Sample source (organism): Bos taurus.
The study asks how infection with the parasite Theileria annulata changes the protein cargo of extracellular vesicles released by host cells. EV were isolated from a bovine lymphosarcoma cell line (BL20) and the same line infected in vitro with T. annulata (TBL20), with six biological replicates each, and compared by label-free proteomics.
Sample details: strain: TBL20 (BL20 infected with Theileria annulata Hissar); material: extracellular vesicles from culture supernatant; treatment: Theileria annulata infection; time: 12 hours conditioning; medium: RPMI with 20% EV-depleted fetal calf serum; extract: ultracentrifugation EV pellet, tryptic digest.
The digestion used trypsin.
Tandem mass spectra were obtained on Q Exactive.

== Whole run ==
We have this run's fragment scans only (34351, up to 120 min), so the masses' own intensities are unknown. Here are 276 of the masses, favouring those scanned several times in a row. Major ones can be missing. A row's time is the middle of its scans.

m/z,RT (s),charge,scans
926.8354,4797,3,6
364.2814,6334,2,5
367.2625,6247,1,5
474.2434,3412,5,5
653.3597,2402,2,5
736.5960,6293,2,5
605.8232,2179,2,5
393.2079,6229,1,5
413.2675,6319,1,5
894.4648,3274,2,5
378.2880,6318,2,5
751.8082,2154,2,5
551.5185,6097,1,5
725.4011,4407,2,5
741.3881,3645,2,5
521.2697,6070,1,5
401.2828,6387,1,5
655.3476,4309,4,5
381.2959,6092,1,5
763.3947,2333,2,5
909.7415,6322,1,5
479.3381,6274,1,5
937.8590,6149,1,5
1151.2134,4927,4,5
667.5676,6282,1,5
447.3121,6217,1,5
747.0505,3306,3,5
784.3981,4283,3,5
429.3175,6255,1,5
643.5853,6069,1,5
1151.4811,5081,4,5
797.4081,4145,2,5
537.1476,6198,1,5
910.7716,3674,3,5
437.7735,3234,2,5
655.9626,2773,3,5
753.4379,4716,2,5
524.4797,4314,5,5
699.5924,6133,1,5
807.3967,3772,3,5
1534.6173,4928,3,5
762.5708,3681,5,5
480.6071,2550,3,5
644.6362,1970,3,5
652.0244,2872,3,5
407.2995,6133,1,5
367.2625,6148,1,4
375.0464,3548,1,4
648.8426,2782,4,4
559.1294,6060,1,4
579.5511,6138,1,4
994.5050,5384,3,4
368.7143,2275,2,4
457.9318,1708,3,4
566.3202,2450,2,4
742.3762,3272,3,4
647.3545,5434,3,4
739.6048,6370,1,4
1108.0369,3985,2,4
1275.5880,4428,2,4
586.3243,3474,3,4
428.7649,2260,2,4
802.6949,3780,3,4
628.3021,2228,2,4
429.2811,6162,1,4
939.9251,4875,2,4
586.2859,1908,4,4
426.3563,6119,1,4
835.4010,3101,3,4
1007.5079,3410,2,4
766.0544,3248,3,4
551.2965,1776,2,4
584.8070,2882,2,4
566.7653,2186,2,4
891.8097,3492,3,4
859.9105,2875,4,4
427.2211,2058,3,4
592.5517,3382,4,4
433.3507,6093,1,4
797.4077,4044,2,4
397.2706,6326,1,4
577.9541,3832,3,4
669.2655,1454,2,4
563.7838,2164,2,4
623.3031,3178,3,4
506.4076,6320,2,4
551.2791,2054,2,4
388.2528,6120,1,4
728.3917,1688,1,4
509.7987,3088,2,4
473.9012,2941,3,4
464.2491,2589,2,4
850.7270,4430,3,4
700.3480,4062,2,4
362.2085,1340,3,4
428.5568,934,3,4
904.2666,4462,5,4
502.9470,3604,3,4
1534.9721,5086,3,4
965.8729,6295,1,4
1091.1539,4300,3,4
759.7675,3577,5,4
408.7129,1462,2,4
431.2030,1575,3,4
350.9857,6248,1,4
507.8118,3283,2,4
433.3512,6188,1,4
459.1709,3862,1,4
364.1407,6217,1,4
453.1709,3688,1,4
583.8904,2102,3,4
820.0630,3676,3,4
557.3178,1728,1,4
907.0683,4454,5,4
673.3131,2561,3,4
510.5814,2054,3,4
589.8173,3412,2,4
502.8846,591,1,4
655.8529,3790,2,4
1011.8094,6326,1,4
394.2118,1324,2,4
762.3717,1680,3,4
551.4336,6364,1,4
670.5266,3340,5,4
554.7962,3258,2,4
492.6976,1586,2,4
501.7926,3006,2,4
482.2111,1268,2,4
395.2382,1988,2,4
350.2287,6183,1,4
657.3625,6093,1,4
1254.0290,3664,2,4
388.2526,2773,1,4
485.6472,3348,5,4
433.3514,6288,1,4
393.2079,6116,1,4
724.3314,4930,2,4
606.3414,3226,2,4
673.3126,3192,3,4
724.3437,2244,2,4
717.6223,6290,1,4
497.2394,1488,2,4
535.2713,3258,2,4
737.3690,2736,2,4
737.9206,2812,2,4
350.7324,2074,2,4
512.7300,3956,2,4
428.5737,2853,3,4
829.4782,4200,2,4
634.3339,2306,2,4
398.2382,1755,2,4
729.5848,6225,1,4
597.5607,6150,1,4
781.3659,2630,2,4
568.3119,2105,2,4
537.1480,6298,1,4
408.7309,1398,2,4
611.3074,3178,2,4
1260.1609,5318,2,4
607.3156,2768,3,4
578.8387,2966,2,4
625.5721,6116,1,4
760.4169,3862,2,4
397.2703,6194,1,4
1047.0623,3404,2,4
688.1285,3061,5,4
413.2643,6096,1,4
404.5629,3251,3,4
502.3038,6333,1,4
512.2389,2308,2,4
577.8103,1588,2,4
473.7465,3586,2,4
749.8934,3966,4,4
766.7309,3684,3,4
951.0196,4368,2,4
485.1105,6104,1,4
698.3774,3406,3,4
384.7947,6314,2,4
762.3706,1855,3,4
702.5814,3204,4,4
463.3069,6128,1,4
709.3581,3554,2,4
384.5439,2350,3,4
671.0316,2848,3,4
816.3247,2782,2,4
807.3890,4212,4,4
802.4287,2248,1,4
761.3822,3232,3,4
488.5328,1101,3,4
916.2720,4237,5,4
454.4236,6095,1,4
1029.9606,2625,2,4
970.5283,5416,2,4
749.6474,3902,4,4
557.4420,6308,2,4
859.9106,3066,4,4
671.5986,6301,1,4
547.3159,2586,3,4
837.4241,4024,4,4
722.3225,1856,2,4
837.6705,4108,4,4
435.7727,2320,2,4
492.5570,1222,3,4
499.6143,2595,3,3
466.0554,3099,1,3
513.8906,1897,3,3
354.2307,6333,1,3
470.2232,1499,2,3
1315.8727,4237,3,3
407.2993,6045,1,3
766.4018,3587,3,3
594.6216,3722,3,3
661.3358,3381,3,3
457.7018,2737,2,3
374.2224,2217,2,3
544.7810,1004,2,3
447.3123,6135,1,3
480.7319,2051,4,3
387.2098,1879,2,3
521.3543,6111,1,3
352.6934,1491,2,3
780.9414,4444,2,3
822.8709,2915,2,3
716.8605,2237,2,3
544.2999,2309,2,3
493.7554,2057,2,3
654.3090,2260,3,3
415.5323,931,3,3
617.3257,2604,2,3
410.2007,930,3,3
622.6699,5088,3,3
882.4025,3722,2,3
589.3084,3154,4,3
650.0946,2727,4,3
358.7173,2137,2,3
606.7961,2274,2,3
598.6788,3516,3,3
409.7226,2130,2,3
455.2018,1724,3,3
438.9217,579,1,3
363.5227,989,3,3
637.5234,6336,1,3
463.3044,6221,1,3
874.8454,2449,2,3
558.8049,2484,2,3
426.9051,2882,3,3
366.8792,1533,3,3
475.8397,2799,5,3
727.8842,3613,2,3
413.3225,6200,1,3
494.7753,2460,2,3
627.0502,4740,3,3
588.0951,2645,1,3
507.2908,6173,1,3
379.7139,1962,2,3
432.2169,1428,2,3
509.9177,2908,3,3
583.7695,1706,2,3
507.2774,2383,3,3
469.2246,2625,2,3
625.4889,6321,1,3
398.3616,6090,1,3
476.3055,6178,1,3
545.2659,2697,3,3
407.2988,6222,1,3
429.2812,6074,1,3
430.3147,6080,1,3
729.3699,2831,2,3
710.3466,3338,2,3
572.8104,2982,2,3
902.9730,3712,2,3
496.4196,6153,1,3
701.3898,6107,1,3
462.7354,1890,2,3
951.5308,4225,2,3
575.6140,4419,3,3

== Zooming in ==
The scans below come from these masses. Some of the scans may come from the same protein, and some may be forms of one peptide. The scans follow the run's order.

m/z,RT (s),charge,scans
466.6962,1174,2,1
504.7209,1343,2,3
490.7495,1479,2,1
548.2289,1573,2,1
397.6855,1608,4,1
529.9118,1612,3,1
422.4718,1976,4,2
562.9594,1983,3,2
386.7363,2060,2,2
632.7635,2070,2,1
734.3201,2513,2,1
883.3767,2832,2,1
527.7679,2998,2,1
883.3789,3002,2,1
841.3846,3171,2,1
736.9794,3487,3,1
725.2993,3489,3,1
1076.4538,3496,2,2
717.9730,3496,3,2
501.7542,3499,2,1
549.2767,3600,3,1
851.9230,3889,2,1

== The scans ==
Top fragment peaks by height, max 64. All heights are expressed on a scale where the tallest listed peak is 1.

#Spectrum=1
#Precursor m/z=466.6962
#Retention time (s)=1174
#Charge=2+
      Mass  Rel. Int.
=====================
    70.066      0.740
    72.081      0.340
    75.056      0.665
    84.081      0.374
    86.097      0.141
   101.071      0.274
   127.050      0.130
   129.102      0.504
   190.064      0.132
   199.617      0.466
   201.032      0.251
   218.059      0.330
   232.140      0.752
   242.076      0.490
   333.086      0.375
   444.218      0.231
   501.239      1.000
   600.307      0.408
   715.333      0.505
ID: GC(cam)DVGPDGR (99%)
Labelled peaks:
  70.066 imm(P)
  72.081 imm(V)
  190.064 a2
  218.059 b2
  232.140 y2
  333.086 b3
  444.218 y4
  501.239 y5
  600.307 y6
  715.333 y7

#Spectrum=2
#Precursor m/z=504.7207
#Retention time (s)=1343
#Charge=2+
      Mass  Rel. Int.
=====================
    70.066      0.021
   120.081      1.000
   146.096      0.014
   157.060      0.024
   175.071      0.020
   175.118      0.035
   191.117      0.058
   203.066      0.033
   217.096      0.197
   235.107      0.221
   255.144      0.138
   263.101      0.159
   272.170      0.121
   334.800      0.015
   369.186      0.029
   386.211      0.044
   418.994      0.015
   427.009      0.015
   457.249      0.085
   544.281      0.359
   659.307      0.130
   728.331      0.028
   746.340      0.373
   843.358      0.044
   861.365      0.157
ID: FDSDSANPR (99%)
Labelled peaks:
  70.066 imm(P)
  120.081 imm(F)
  175.071 internal-DS-CO
  175.118 y1
  203.066 internal-DS
  235.107 a2
  255.144 y2-NH3
  263.101 b2
  272.170 y2
  369.186 y3-NH3
  386.211 y3
  457.249 y4
  544.281 y5
  659.307 y6
  728.331 y7-H2O
  746.340 y7
  843.358 y8-H2O
  861.365 y8

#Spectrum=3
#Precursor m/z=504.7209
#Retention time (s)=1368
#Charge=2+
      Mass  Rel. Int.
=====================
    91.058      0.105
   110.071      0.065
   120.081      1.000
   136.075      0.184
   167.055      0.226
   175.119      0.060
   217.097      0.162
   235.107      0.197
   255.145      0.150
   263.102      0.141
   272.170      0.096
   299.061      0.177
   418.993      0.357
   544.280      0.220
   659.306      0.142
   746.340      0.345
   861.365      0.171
Same precursor as scan 2 and at about the same time. Shared peaks include that scan's b2, y1, y2, y5, y6, y7 and y8.
ID: FDSDSANPR (99%)
Labelled peaks:
  120.081 imm(F)
  175.119 y1
  235.107 a2
  255.145 y2-NH3
  263.102 b2
  272.170 y2
  544.280 y5
  659.306 y6
  746.340 y7
  861.365 y8

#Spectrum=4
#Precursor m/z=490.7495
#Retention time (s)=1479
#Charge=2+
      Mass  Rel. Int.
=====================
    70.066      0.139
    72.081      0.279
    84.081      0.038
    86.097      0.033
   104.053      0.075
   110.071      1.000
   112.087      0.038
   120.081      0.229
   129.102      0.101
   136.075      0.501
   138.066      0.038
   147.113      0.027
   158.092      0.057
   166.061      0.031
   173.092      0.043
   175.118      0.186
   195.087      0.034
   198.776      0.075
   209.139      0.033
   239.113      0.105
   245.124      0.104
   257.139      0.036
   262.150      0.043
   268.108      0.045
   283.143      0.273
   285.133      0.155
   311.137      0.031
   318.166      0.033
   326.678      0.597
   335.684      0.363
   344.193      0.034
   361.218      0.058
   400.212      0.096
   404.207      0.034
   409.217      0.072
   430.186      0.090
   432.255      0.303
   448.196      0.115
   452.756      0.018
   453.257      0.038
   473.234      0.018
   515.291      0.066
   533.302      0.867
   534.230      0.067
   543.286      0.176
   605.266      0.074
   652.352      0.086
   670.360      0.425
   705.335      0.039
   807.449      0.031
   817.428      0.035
ID: YFHTAVSR (99%)
Labelled peaks:
  72.081 imm(V)
  110.071 imm(H)
  112.087 imm(R-NH3)
  120.081 imm(F)
  136.075 imm(Y)
  158.092 y1-NH3
  173.092 internal-TA
  175.118 y1
  239.113 internal-HT
  245.124 y2-NH3
  257.139 internal-FH-CO
  262.150 y2
  283.143 a2
  285.133 internal-FH
  311.137 b2
  326.678 y6-H2O^2
  335.684 y6^2
  344.193 y3-NH3
  361.218 y3
  400.212 y7-H2O^2
  409.217 y7^2
  430.186 b3-H2O
  432.255 y4
  448.196 b3
  515.291 y5-H2O
  533.302 y5
  652.352 y6-H2O
  670.360 y6
  817.428 y7

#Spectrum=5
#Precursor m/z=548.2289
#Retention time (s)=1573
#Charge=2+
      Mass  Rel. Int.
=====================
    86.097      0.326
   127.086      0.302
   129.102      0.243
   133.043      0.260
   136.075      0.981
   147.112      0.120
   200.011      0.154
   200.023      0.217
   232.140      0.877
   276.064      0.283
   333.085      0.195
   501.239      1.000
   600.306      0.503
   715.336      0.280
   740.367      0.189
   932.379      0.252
Relative to scan 1, this peptide measures about 163.07 Da heavier. Shared peaks include scan 1's y2, y5, y6 and y7.
ID: YGC(cam)DVGPDGR (99%)
Labelled peaks:
  133.043 imm(C(cam))
  136.075 imm(Y)
  232.140 y2
  276.064 internal-C(cam)D
  333.085 internal-GC(cam)D
  501.239 y5
  600.306 y6
  715.336 y7
  932.379 y9

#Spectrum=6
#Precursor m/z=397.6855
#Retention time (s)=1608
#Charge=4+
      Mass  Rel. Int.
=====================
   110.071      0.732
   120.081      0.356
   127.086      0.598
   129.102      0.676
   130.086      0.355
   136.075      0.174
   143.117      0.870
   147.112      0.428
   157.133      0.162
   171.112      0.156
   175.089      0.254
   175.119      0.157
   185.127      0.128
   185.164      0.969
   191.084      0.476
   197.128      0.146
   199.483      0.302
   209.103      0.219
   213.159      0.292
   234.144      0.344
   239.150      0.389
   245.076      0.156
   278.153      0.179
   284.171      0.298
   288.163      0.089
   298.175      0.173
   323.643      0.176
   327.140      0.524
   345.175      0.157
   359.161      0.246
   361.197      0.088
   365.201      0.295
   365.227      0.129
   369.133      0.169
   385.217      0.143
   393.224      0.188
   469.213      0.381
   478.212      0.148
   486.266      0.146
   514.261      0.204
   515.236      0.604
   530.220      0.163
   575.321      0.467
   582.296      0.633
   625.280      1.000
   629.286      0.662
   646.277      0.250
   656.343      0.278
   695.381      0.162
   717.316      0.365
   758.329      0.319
ID: VREEDEIAMC(cam)AHK (99%)
Labelled peaks:
  110.071 imm(H)
  120.081 b2-NH3^2
  129.102 y1-H2O
  130.086 y1-NH3
  147.112 y1
  239.150 b2-NH3
  284.171 y2
  323.643 y5^2
  359.161 y6^2
  369.133 internal-C(cam)AH
  385.217 b3
  486.266 a4
  514.261 b4
  515.236 y4
  530.220 internal-REED
  629.286 b5
  646.277 y5
  717.316 y6
  758.329 b6

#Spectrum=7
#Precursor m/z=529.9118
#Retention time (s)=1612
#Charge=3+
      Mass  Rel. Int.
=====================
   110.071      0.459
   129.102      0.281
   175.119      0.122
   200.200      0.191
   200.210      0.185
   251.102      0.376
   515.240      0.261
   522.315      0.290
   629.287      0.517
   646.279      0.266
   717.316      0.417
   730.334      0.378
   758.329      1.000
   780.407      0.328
The same neutral mass as scan 6, at another charge and at about the same time. Recurring here: that scan's b5, b6, y4, y5 and y6.
ID: VREEDEIAMC(cam)AHK (90%)
Labelled peaks:
  110.071 imm(H)
  129.102 y1-H2O
  515.240 y4
  629.287 b5
  646.279 y5
  717.316 y6
  730.334 a6
  758.329 b6

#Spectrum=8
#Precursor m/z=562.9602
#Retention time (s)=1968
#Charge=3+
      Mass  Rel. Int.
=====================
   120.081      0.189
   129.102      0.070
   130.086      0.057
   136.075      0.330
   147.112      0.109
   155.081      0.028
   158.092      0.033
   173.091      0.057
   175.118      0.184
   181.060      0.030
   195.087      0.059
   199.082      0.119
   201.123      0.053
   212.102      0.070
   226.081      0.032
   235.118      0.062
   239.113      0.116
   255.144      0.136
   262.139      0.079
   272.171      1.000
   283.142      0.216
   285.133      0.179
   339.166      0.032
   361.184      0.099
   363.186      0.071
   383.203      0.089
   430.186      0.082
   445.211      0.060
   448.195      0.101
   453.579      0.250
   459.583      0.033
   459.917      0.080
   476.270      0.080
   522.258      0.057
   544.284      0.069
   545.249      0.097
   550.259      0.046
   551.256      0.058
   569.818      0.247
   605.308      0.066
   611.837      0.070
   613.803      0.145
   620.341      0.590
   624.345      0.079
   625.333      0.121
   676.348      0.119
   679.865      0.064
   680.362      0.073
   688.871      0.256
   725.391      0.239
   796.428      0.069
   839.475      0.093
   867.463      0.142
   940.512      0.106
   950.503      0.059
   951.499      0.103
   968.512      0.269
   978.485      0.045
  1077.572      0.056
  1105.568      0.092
Against scan 4, this peptide measures about 706.37 Da heavier. The peaks in common include scan 4's b3 and y1. Moved by the same mass, divided by the ion's charge: scan 4's y6^2 to 688.871 (y13^2 here).
ID: YFHTAVSRPGLGEPR (99%)
Labelled peaks:
  120.081 imm(F)
  136.075 imm(Y)
  155.081 internal-PG
  158.092 y1-NH3
  173.091 internal-TA
  175.118 y1
  239.113 internal-HT
  255.144 y2-NH3
  272.171 y2
  283.142 a2
  285.133 internal-FH
  383.203 y3-H2O
  430.186 b3-H2O
  448.195 b3
  459.583 y13^3
  569.818 y11^2
  620.341 y12^2
  679.865 y13-H2O^2
  680.362 y13-NH3^2
  688.871 y13^2
  725.391 y7
  951.499 y9-NH3

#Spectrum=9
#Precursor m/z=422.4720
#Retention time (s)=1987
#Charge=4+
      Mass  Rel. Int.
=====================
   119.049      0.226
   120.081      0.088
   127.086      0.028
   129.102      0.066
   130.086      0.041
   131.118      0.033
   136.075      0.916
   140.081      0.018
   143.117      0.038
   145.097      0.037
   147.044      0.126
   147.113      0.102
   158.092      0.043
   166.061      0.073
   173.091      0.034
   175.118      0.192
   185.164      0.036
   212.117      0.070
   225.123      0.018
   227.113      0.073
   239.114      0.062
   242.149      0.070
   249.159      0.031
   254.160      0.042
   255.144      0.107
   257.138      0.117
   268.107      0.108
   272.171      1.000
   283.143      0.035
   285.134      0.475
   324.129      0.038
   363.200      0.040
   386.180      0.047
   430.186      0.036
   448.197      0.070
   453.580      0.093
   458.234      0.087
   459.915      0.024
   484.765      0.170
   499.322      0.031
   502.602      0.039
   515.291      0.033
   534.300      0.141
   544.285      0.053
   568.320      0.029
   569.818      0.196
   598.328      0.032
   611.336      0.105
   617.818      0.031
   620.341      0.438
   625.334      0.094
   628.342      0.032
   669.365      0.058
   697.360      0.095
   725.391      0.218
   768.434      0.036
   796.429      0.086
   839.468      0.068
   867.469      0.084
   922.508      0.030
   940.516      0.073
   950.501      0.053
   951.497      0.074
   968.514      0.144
The same neutral mass as scan 8, at another charge and at about the same time. The peaks in common include that scan's b3, y1, y2, y7, y11^2 and y12^2.
ID: YFHTAVSRPGLGEPR (99%)
Labelled peaks:
  120.081 imm(F)
  136.075 imm(Y)
  145.097 internal-TA-CO
  158.092 y1-NH3
  173.091 internal-TA
  175.118 y1
  239.114 internal-HT
  254.160 y2-H2O
  255.144 y2-NH3
  257.138 internal-FH-CO
  272.171 y2
  283.143 a2
  285.134 internal-FH
  363.200 y7^2
  386.180 internal-FHT
  430.186 b3-H2O
  448.197 b3
  458.234 y4
  484.765 y9^2
  534.300 y10^2
  569.818 y11^2
  611.336 y12-H2O^2
  620.341 y12^2
  628.342 y6
  725.391 y7
  951.497 y9-NH3

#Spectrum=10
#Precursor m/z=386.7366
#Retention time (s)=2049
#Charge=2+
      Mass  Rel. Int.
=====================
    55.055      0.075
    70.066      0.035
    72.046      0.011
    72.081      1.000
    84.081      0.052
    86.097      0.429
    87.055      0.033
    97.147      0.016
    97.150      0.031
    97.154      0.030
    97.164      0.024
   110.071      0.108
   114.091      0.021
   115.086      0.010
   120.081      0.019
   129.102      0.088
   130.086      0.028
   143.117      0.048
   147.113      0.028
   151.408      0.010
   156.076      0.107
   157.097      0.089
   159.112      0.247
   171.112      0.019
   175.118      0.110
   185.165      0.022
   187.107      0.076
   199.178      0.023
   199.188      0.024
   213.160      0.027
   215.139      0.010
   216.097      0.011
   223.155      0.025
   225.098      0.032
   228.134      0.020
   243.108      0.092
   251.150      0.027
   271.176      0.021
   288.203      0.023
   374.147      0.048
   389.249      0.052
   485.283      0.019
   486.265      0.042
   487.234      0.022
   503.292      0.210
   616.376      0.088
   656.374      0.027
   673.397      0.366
ID: VGLNTLR (99%)
Labelled peaks:
  72.081 imm(V)
  86.097 imm(L/I)
  87.055 imm(N)
  129.102 a2
  143.117 internal-GL-CO
  157.097 b2
  171.112 internal-GL
  175.118 y1
  215.139 internal-TL
  216.097 internal-NT
  228.134 internal-LN
  271.176 y2-NH3
  288.203 y2
  389.249 y3
  485.283 y4-H2O
  486.265 y4-NH3
  503.292 y4
  616.376 y5
  656.374 y6-NH3
  673.397 y6

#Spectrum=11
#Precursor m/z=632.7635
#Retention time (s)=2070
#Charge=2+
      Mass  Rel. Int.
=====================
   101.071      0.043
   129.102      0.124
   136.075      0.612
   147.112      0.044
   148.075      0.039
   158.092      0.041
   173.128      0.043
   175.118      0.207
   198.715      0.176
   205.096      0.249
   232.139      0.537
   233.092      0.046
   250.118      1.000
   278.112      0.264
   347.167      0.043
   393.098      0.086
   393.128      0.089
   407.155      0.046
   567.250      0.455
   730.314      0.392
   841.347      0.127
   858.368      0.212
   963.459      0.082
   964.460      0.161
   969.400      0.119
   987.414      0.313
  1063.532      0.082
ID: GGYEQYGYDGR (99%)
Labelled peaks:
  101.071 imm(Q)
  136.075 imm(Y)
  158.092 y1-NH3
  175.118 y1
  232.139 y2
  250.118 a3
  278.112 b3
  347.167 y3
  407.155 b4
  567.250 y5
  730.314 y6
  841.347 y7-NH3
  858.368 y7
  969.400 y8-H2O
  987.414 y8

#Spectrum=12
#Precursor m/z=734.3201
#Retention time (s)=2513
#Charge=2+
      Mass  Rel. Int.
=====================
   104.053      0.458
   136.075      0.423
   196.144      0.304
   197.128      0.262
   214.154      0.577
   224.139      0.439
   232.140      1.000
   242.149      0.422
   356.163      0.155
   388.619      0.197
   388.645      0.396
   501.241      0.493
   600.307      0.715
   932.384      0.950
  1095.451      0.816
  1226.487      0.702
Relative to scan 5, this peptide measures about 372.18 Da heavier. Recurring here: that scan's y2, y5, y6 and y9.
ID: QLMYGC(cam)DVGPDGR (99%)
Labelled peaks:
  104.053 imm(M)
  136.075 imm(Y)
  214.154 a2
  224.139 b2-H2O
  232.140 y2
  242.149 b2
  356.163 b3-NH3
  501.241 y5
  600.307 y6
  932.384 y9
  1095.451 y10
  1226.487 y11

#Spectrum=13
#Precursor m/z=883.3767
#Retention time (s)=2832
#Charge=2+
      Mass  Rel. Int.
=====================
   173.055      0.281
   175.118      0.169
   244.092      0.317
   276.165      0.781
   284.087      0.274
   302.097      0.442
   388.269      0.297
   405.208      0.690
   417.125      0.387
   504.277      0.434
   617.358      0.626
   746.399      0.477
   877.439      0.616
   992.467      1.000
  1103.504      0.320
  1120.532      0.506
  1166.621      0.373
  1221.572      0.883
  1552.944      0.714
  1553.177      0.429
ID: DGEDQTQDMELVETR (99%)
Labelled peaks:
  173.055 b2
  175.118 y1
  244.092 internal-DQ
  276.165 y2
  284.087 b3-H2O
  302.097 b3
  405.208 y3
  417.125 b4
  504.277 y4
  617.358 y5
  746.399 y6
  877.439 y7
  992.467 y8
  1103.504 y9-NH3
  1120.532 y9
  1221.572 y10

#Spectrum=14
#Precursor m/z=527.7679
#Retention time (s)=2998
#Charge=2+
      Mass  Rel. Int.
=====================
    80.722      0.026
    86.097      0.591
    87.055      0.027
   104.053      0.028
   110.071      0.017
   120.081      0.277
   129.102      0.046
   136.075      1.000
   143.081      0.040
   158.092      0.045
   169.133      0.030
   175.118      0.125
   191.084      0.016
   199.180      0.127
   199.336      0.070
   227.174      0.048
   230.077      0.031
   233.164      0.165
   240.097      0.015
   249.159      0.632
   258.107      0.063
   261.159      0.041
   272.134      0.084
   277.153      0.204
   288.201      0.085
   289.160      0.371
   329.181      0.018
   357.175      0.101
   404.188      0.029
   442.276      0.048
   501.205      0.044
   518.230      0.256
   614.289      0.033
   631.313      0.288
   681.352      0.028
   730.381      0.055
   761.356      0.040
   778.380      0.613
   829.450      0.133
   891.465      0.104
ID: YLFLNDNR (99%)
Labelled peaks:
  86.097 imm(L/I)
  87.055 imm(N)
  120.081 imm(F)
  136.075 imm(Y)
  158.092 y1-NH3
  175.118 y1
  230.077 internal-ND
  233.164 internal-LF-CO
  249.159 a2
  261.159 internal-LF
  272.134 y2-NH3
  277.153 b2
  289.160 y2
  404.188 y3
  501.205 y4-NH3
  518.230 y4
  614.289 y5-NH3
  631.313 y5
  761.356 y6-NH3
  778.380 y6
  891.465 y7

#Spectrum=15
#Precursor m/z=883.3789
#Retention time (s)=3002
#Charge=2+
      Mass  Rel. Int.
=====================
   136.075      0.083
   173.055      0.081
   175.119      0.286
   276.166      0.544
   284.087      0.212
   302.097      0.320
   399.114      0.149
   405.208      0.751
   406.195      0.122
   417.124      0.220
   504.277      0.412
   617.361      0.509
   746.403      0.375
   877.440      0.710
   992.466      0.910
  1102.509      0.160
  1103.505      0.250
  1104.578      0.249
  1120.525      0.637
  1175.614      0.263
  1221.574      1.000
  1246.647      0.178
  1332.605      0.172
Same precursor as scan 13, but 3 min later. Recurring here: scan 13's y3, y4, y5, y6, y7, y8, y9 and y10.
ID: DGEDQTQDMELVETR (99%)
Labelled peaks:
  173.055 b2
  175.119 y1
  276.166 y2
  284.087 b3-H2O
  302.097 b3
  399.114 b4-H2O
  405.208 y3
  417.124 b4
  504.277 y4
  617.361 y5
  746.403 y6
  877.440 y7
  992.466 y8
  1102.509 y9-H2O
  1103.505 y9-NH3
  1120.525 y9
  1221.574 y10
  1332.605 y11-NH3

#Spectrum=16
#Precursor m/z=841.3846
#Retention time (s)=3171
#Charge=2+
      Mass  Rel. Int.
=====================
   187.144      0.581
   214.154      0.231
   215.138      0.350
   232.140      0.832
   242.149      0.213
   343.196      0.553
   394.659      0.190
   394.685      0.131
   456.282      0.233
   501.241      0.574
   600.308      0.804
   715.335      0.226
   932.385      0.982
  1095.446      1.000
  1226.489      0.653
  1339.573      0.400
Against scan 12, the neutral mass is about 214.13 Da heavier. Shared peaks include scan 12's y2, y5, y6, y9, y10 and y11. Moved by the same mass: scan 12's b2 to 456.282 (b4 here).
ID: TLQLMYGC(cam)DVGPDGR (99%)
Labelled peaks:
  187.144 a2
  214.154 internal-LQ-CO
  215.138 b2
  232.140 y2
  242.149 internal-LQ
  343.196 b3
  456.282 b4
  501.241 y5
  600.308 y6
  715.335 y7
  932.385 y9
  1095.446 y10
  1226.489 y11
  1339.573 y12

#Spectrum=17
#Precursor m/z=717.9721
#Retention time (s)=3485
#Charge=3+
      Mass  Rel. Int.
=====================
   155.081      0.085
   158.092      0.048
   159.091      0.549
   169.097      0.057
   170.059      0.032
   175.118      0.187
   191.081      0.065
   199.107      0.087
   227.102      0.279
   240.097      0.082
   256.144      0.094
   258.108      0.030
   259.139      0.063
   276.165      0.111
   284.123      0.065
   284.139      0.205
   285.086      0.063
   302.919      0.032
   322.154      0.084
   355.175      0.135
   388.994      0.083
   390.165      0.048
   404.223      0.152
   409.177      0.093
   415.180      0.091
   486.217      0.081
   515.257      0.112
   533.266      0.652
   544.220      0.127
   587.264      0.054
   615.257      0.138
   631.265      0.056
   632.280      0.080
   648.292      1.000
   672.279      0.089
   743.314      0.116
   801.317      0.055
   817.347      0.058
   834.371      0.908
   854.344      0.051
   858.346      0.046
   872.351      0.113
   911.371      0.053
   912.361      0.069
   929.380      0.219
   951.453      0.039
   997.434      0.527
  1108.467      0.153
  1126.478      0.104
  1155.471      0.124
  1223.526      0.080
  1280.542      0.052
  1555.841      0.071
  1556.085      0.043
ID: APWMEQEGPEYWDEQTR (98%)
Labelled peaks:
  155.081 internal-GP
  158.092 y1-NH3
  159.091 imm(W)
  169.097 b2
  175.118 y1
  199.107 internal-PE-CO
  227.102 internal-PE
  240.097 internal-EQ-H2O
  256.144 internal-PW-CO
  258.108 internal-EQ
  259.139 y2-NH3
  276.165 y2
  284.123 internal-EGP
  284.139 internal-PW
  355.175 b3
  390.165 internal-PEY
  404.223 y3
  409.177 y6-NH3^2
  415.180 internal-PWM
  486.217 b4
  515.257 y4-H2O
  533.266 y4
  544.220 internal-PWME
  587.264 a5
  615.257 b5
  631.265 y5-NH3
  648.292 y5
  672.279 internal-PWMEQ
  743.314 b6
  801.317 internal-PWMEQE
  817.347 y6-NH3
  834.371 y6
  854.344 b7-H2O
  872.351 b7
  911.371 b8-H2O
  929.380 b8
  997.434 y7
  1108.467 y8-H2O
  1126.478 y8
  1155.471 b10
  1223.526 y9
  1280.542 y10

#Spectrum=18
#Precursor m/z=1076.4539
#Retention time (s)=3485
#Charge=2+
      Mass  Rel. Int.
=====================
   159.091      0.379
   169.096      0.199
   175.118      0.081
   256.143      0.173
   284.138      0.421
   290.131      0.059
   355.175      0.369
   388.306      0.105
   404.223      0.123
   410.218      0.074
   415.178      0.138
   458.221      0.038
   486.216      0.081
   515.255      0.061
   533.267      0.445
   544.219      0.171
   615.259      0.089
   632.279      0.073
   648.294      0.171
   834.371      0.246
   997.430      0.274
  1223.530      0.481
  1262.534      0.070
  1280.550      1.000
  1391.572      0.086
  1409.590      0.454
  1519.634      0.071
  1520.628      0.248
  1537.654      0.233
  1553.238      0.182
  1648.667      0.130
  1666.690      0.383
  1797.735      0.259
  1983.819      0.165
The same neutral mass as scan 17, in a different charge state and at about the same time. Recurring here: that scan's y1, y3, y4, y5, y6, y7, y9 and y10.
ID: APWMEQEGPEYWDEQTR (98%)
Labelled peaks:
  159.091 imm(W)
  169.096 b2
  175.118 y1
  256.143 internal-PW-CO
  284.138 internal-PW
  355.175 b3
  404.223 y3
  415.178 internal-PWM
  458.221 a4
  486.216 b4
  515.255 y4-H2O
  533.267 y4
  544.219 internal-PWME
  615.259 b5
  648.294 y5
  834.371 y6
  997.430 y7
  1223.530 y9
  1262.534 y10-H2O
  1280.550 y10
  1391.572 y11-H2O
  1409.590 y11
  1519.634 y12-H2O
  1520.628 y12-NH3
  1537.654 y12
  1666.690 y13
  1797.735 y14
  1983.819 y15

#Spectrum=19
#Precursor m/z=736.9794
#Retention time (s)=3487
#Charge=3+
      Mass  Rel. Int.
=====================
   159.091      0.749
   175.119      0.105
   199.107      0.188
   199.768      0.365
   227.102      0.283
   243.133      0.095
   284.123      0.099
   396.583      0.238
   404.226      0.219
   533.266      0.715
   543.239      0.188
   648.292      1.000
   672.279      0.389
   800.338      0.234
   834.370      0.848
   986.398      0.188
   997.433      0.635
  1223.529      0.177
Relative to scan 17, the neutral mass is about 57.02 Da heavier. Recurring here: scan 17's y1, y3, y4, y5, y6, y7 and y9. Shifted by that mass: scan 17's b4 to 543.239, b5 to 672.279, b6 to 800.338, b8 to 986.398.
ID: (cam)-APWMEQEGPEYWDEQTR (75%)
Labelled peaks:
  159.091 imm(W)
  175.119 y1
  199.107 internal-PE-CO
  227.102 internal-PE
  284.123 internal-EGP
  404.226 y3
  533.266 y4
  543.239 b4
  648.292 y5
  672.279 b5
  800.338 b6
  834.370 y6
  986.398 b8
  997.433 y7
  1223.529 y9

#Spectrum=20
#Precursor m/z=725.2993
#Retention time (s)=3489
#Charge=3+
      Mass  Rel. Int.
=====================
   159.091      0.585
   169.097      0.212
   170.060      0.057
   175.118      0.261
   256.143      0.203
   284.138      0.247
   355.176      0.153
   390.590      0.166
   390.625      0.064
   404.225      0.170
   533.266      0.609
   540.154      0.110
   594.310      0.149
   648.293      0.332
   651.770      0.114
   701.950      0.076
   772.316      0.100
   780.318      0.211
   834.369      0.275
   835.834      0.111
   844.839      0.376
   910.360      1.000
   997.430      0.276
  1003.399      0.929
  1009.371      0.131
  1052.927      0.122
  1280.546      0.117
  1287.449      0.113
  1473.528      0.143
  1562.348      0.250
Compared with scan 17, this peptide measures about 21.98 Da heavier. The peaks in common include that scan's b3, y1, y3, y4, y5, y6, y7 and y10.
ID: APWMEQEGPEYWDEQTR with a sodium ion in place of a proton (+21.982 Da) (unlocalised) (90%)
Labelled peaks:
  159.091 imm(W)
  169.097 b2
  175.118 y1
  256.143 internal-PW-CO
  284.138 internal-PW
  355.176 b3
  404.225 y3
  533.266 y4
  648.293 y5
  780.318 y12^2
  834.369 y6
  835.834 y13-H2O^2
  844.839 y13^2
  910.360 y14^2
  997.430 y7
  1003.399 y15^2
  1280.546 y10

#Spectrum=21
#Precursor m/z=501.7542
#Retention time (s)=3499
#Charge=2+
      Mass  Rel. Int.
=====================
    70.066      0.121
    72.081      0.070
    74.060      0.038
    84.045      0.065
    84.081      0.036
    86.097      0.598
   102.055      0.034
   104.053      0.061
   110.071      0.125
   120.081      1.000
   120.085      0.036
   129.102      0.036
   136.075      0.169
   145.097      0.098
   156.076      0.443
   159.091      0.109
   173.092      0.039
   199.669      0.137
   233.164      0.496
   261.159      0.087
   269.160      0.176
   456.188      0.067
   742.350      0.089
ID: no reliable match

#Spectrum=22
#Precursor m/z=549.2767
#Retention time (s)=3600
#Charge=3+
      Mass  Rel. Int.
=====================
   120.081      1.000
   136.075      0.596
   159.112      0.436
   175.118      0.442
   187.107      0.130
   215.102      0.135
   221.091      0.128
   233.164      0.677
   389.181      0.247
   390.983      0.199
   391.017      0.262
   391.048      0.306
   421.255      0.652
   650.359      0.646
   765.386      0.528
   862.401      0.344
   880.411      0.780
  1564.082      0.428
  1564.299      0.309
ID: FISVGYVDDTQFVR (90%)
Labelled peaks:
  120.081 imm(F)
  136.075 imm(Y)
  159.112 internal-SV-CO
  175.118 y1
  187.107 internal-SV
  215.102 internal-VD
  221.091 internal-GY
  233.164 a2
  421.255 y3
  650.359 y5
  765.386 y6
  862.401 y7-H2O
  880.411 y7

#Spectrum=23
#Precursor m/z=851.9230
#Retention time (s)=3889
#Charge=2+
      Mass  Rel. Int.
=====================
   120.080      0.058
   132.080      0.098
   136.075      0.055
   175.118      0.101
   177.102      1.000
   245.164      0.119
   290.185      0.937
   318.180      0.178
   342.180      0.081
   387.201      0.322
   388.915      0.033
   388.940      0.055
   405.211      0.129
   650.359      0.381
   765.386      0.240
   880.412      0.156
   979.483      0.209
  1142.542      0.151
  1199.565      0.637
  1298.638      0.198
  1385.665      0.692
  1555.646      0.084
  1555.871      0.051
ID: YLQVGYVDDTQFVR (99%)
Labelled peaks:
  120.080 imm(F)
  136.075 imm(Y)
  175.118 y1
  387.201 b3-H2O
  405.211 b3
  650.359 y5
  765.386 y6
  880.412 y7
  979.483 y8
  1142.542 y9
  1199.565 y10
  1298.638 y11

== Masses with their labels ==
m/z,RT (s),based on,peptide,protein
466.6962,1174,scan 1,GC(cam)DVGPDGR,MHC class I antigen (A0A7S6NJ36)
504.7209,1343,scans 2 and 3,FDSDSANPR,MHC class I antigen (A0A7S6NJ36)
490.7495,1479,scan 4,YFHTAVSR,MHC class I antigen (A0A7S6NJ36)
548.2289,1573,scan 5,YGC(cam)DVGPDGR,MHC class I antigen (A0A7S6NJ36)
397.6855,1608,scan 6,VREEDEIAMC(cam)AHK,LGALS3BP
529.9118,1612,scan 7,VREEDEIAMC(cam)AHK,LGALS3BP
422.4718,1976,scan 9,YFHTAVSRPGLGEPR,MHC class I antigen (A0A7S6NJ36)
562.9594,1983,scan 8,YFHTAVSRPGLGEPR,MHC class I antigen (A0A7S6NJ36)
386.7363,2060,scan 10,VGLNTLR,MHC class I antigen (A0A7S6NJ36)
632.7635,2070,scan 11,GGYEQYGYDGR,a variant or close relative of MHC class I antigen (A0A7S6NJ36)
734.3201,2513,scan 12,QLMYGC(cam)DVGPDGR,MHC class I antigen (A0A7S6NJ36)
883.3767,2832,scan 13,DGEDQTQDMELVETR,a variant or close relative of MHC class I antigen (A0A7S6NJ36)
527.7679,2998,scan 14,YLFLNDNR,LRG1
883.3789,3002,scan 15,DGEDQTQDMELVETR,a variant or close relative of MHC class I antigen (A0A7S6NJ36)
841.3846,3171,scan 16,TLQLMYGC(cam)DVGPDGR,MHC class I antigen (A0A7S6NJ36)
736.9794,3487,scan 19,(cam)-APWMEQEGPEYWDEQTR (uncertain),"MHC class I antigen (A0A7S6NJ36), if the peptide is right"
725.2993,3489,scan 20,APWMEQEGPEYWDEQTR with a sodium ion in place of a proton (+21.982 Da); the site is not settled,MHC class I antigen (A0A7S6NJ36)
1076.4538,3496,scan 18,APWMEQEGPEYWDEQTR,MHC class I antigen (A0A7S6NJ36)
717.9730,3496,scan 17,APWMEQEGPEYWDEQTR,MHC class I antigen (A0A7S6NJ36)
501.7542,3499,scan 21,unknown,-
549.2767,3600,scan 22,FISVGYVDDTQFVR,MHC class I antigen (A0A7S6NJ36)
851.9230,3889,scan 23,YLQVGYVDDTQFVR,a variant or close relative of MHC class I antigen (A0A7S6NJ36)

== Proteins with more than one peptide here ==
- Scans 1, 2, 3, 4, 5, 8, 9, 10, 11, 12, 13, 15, 16, 17, 18, 20, 22 and 23: 13 peptides of MHC class I antigen (A0A7S6NJ36) or of its close relatives. Scan 19 may belong here too.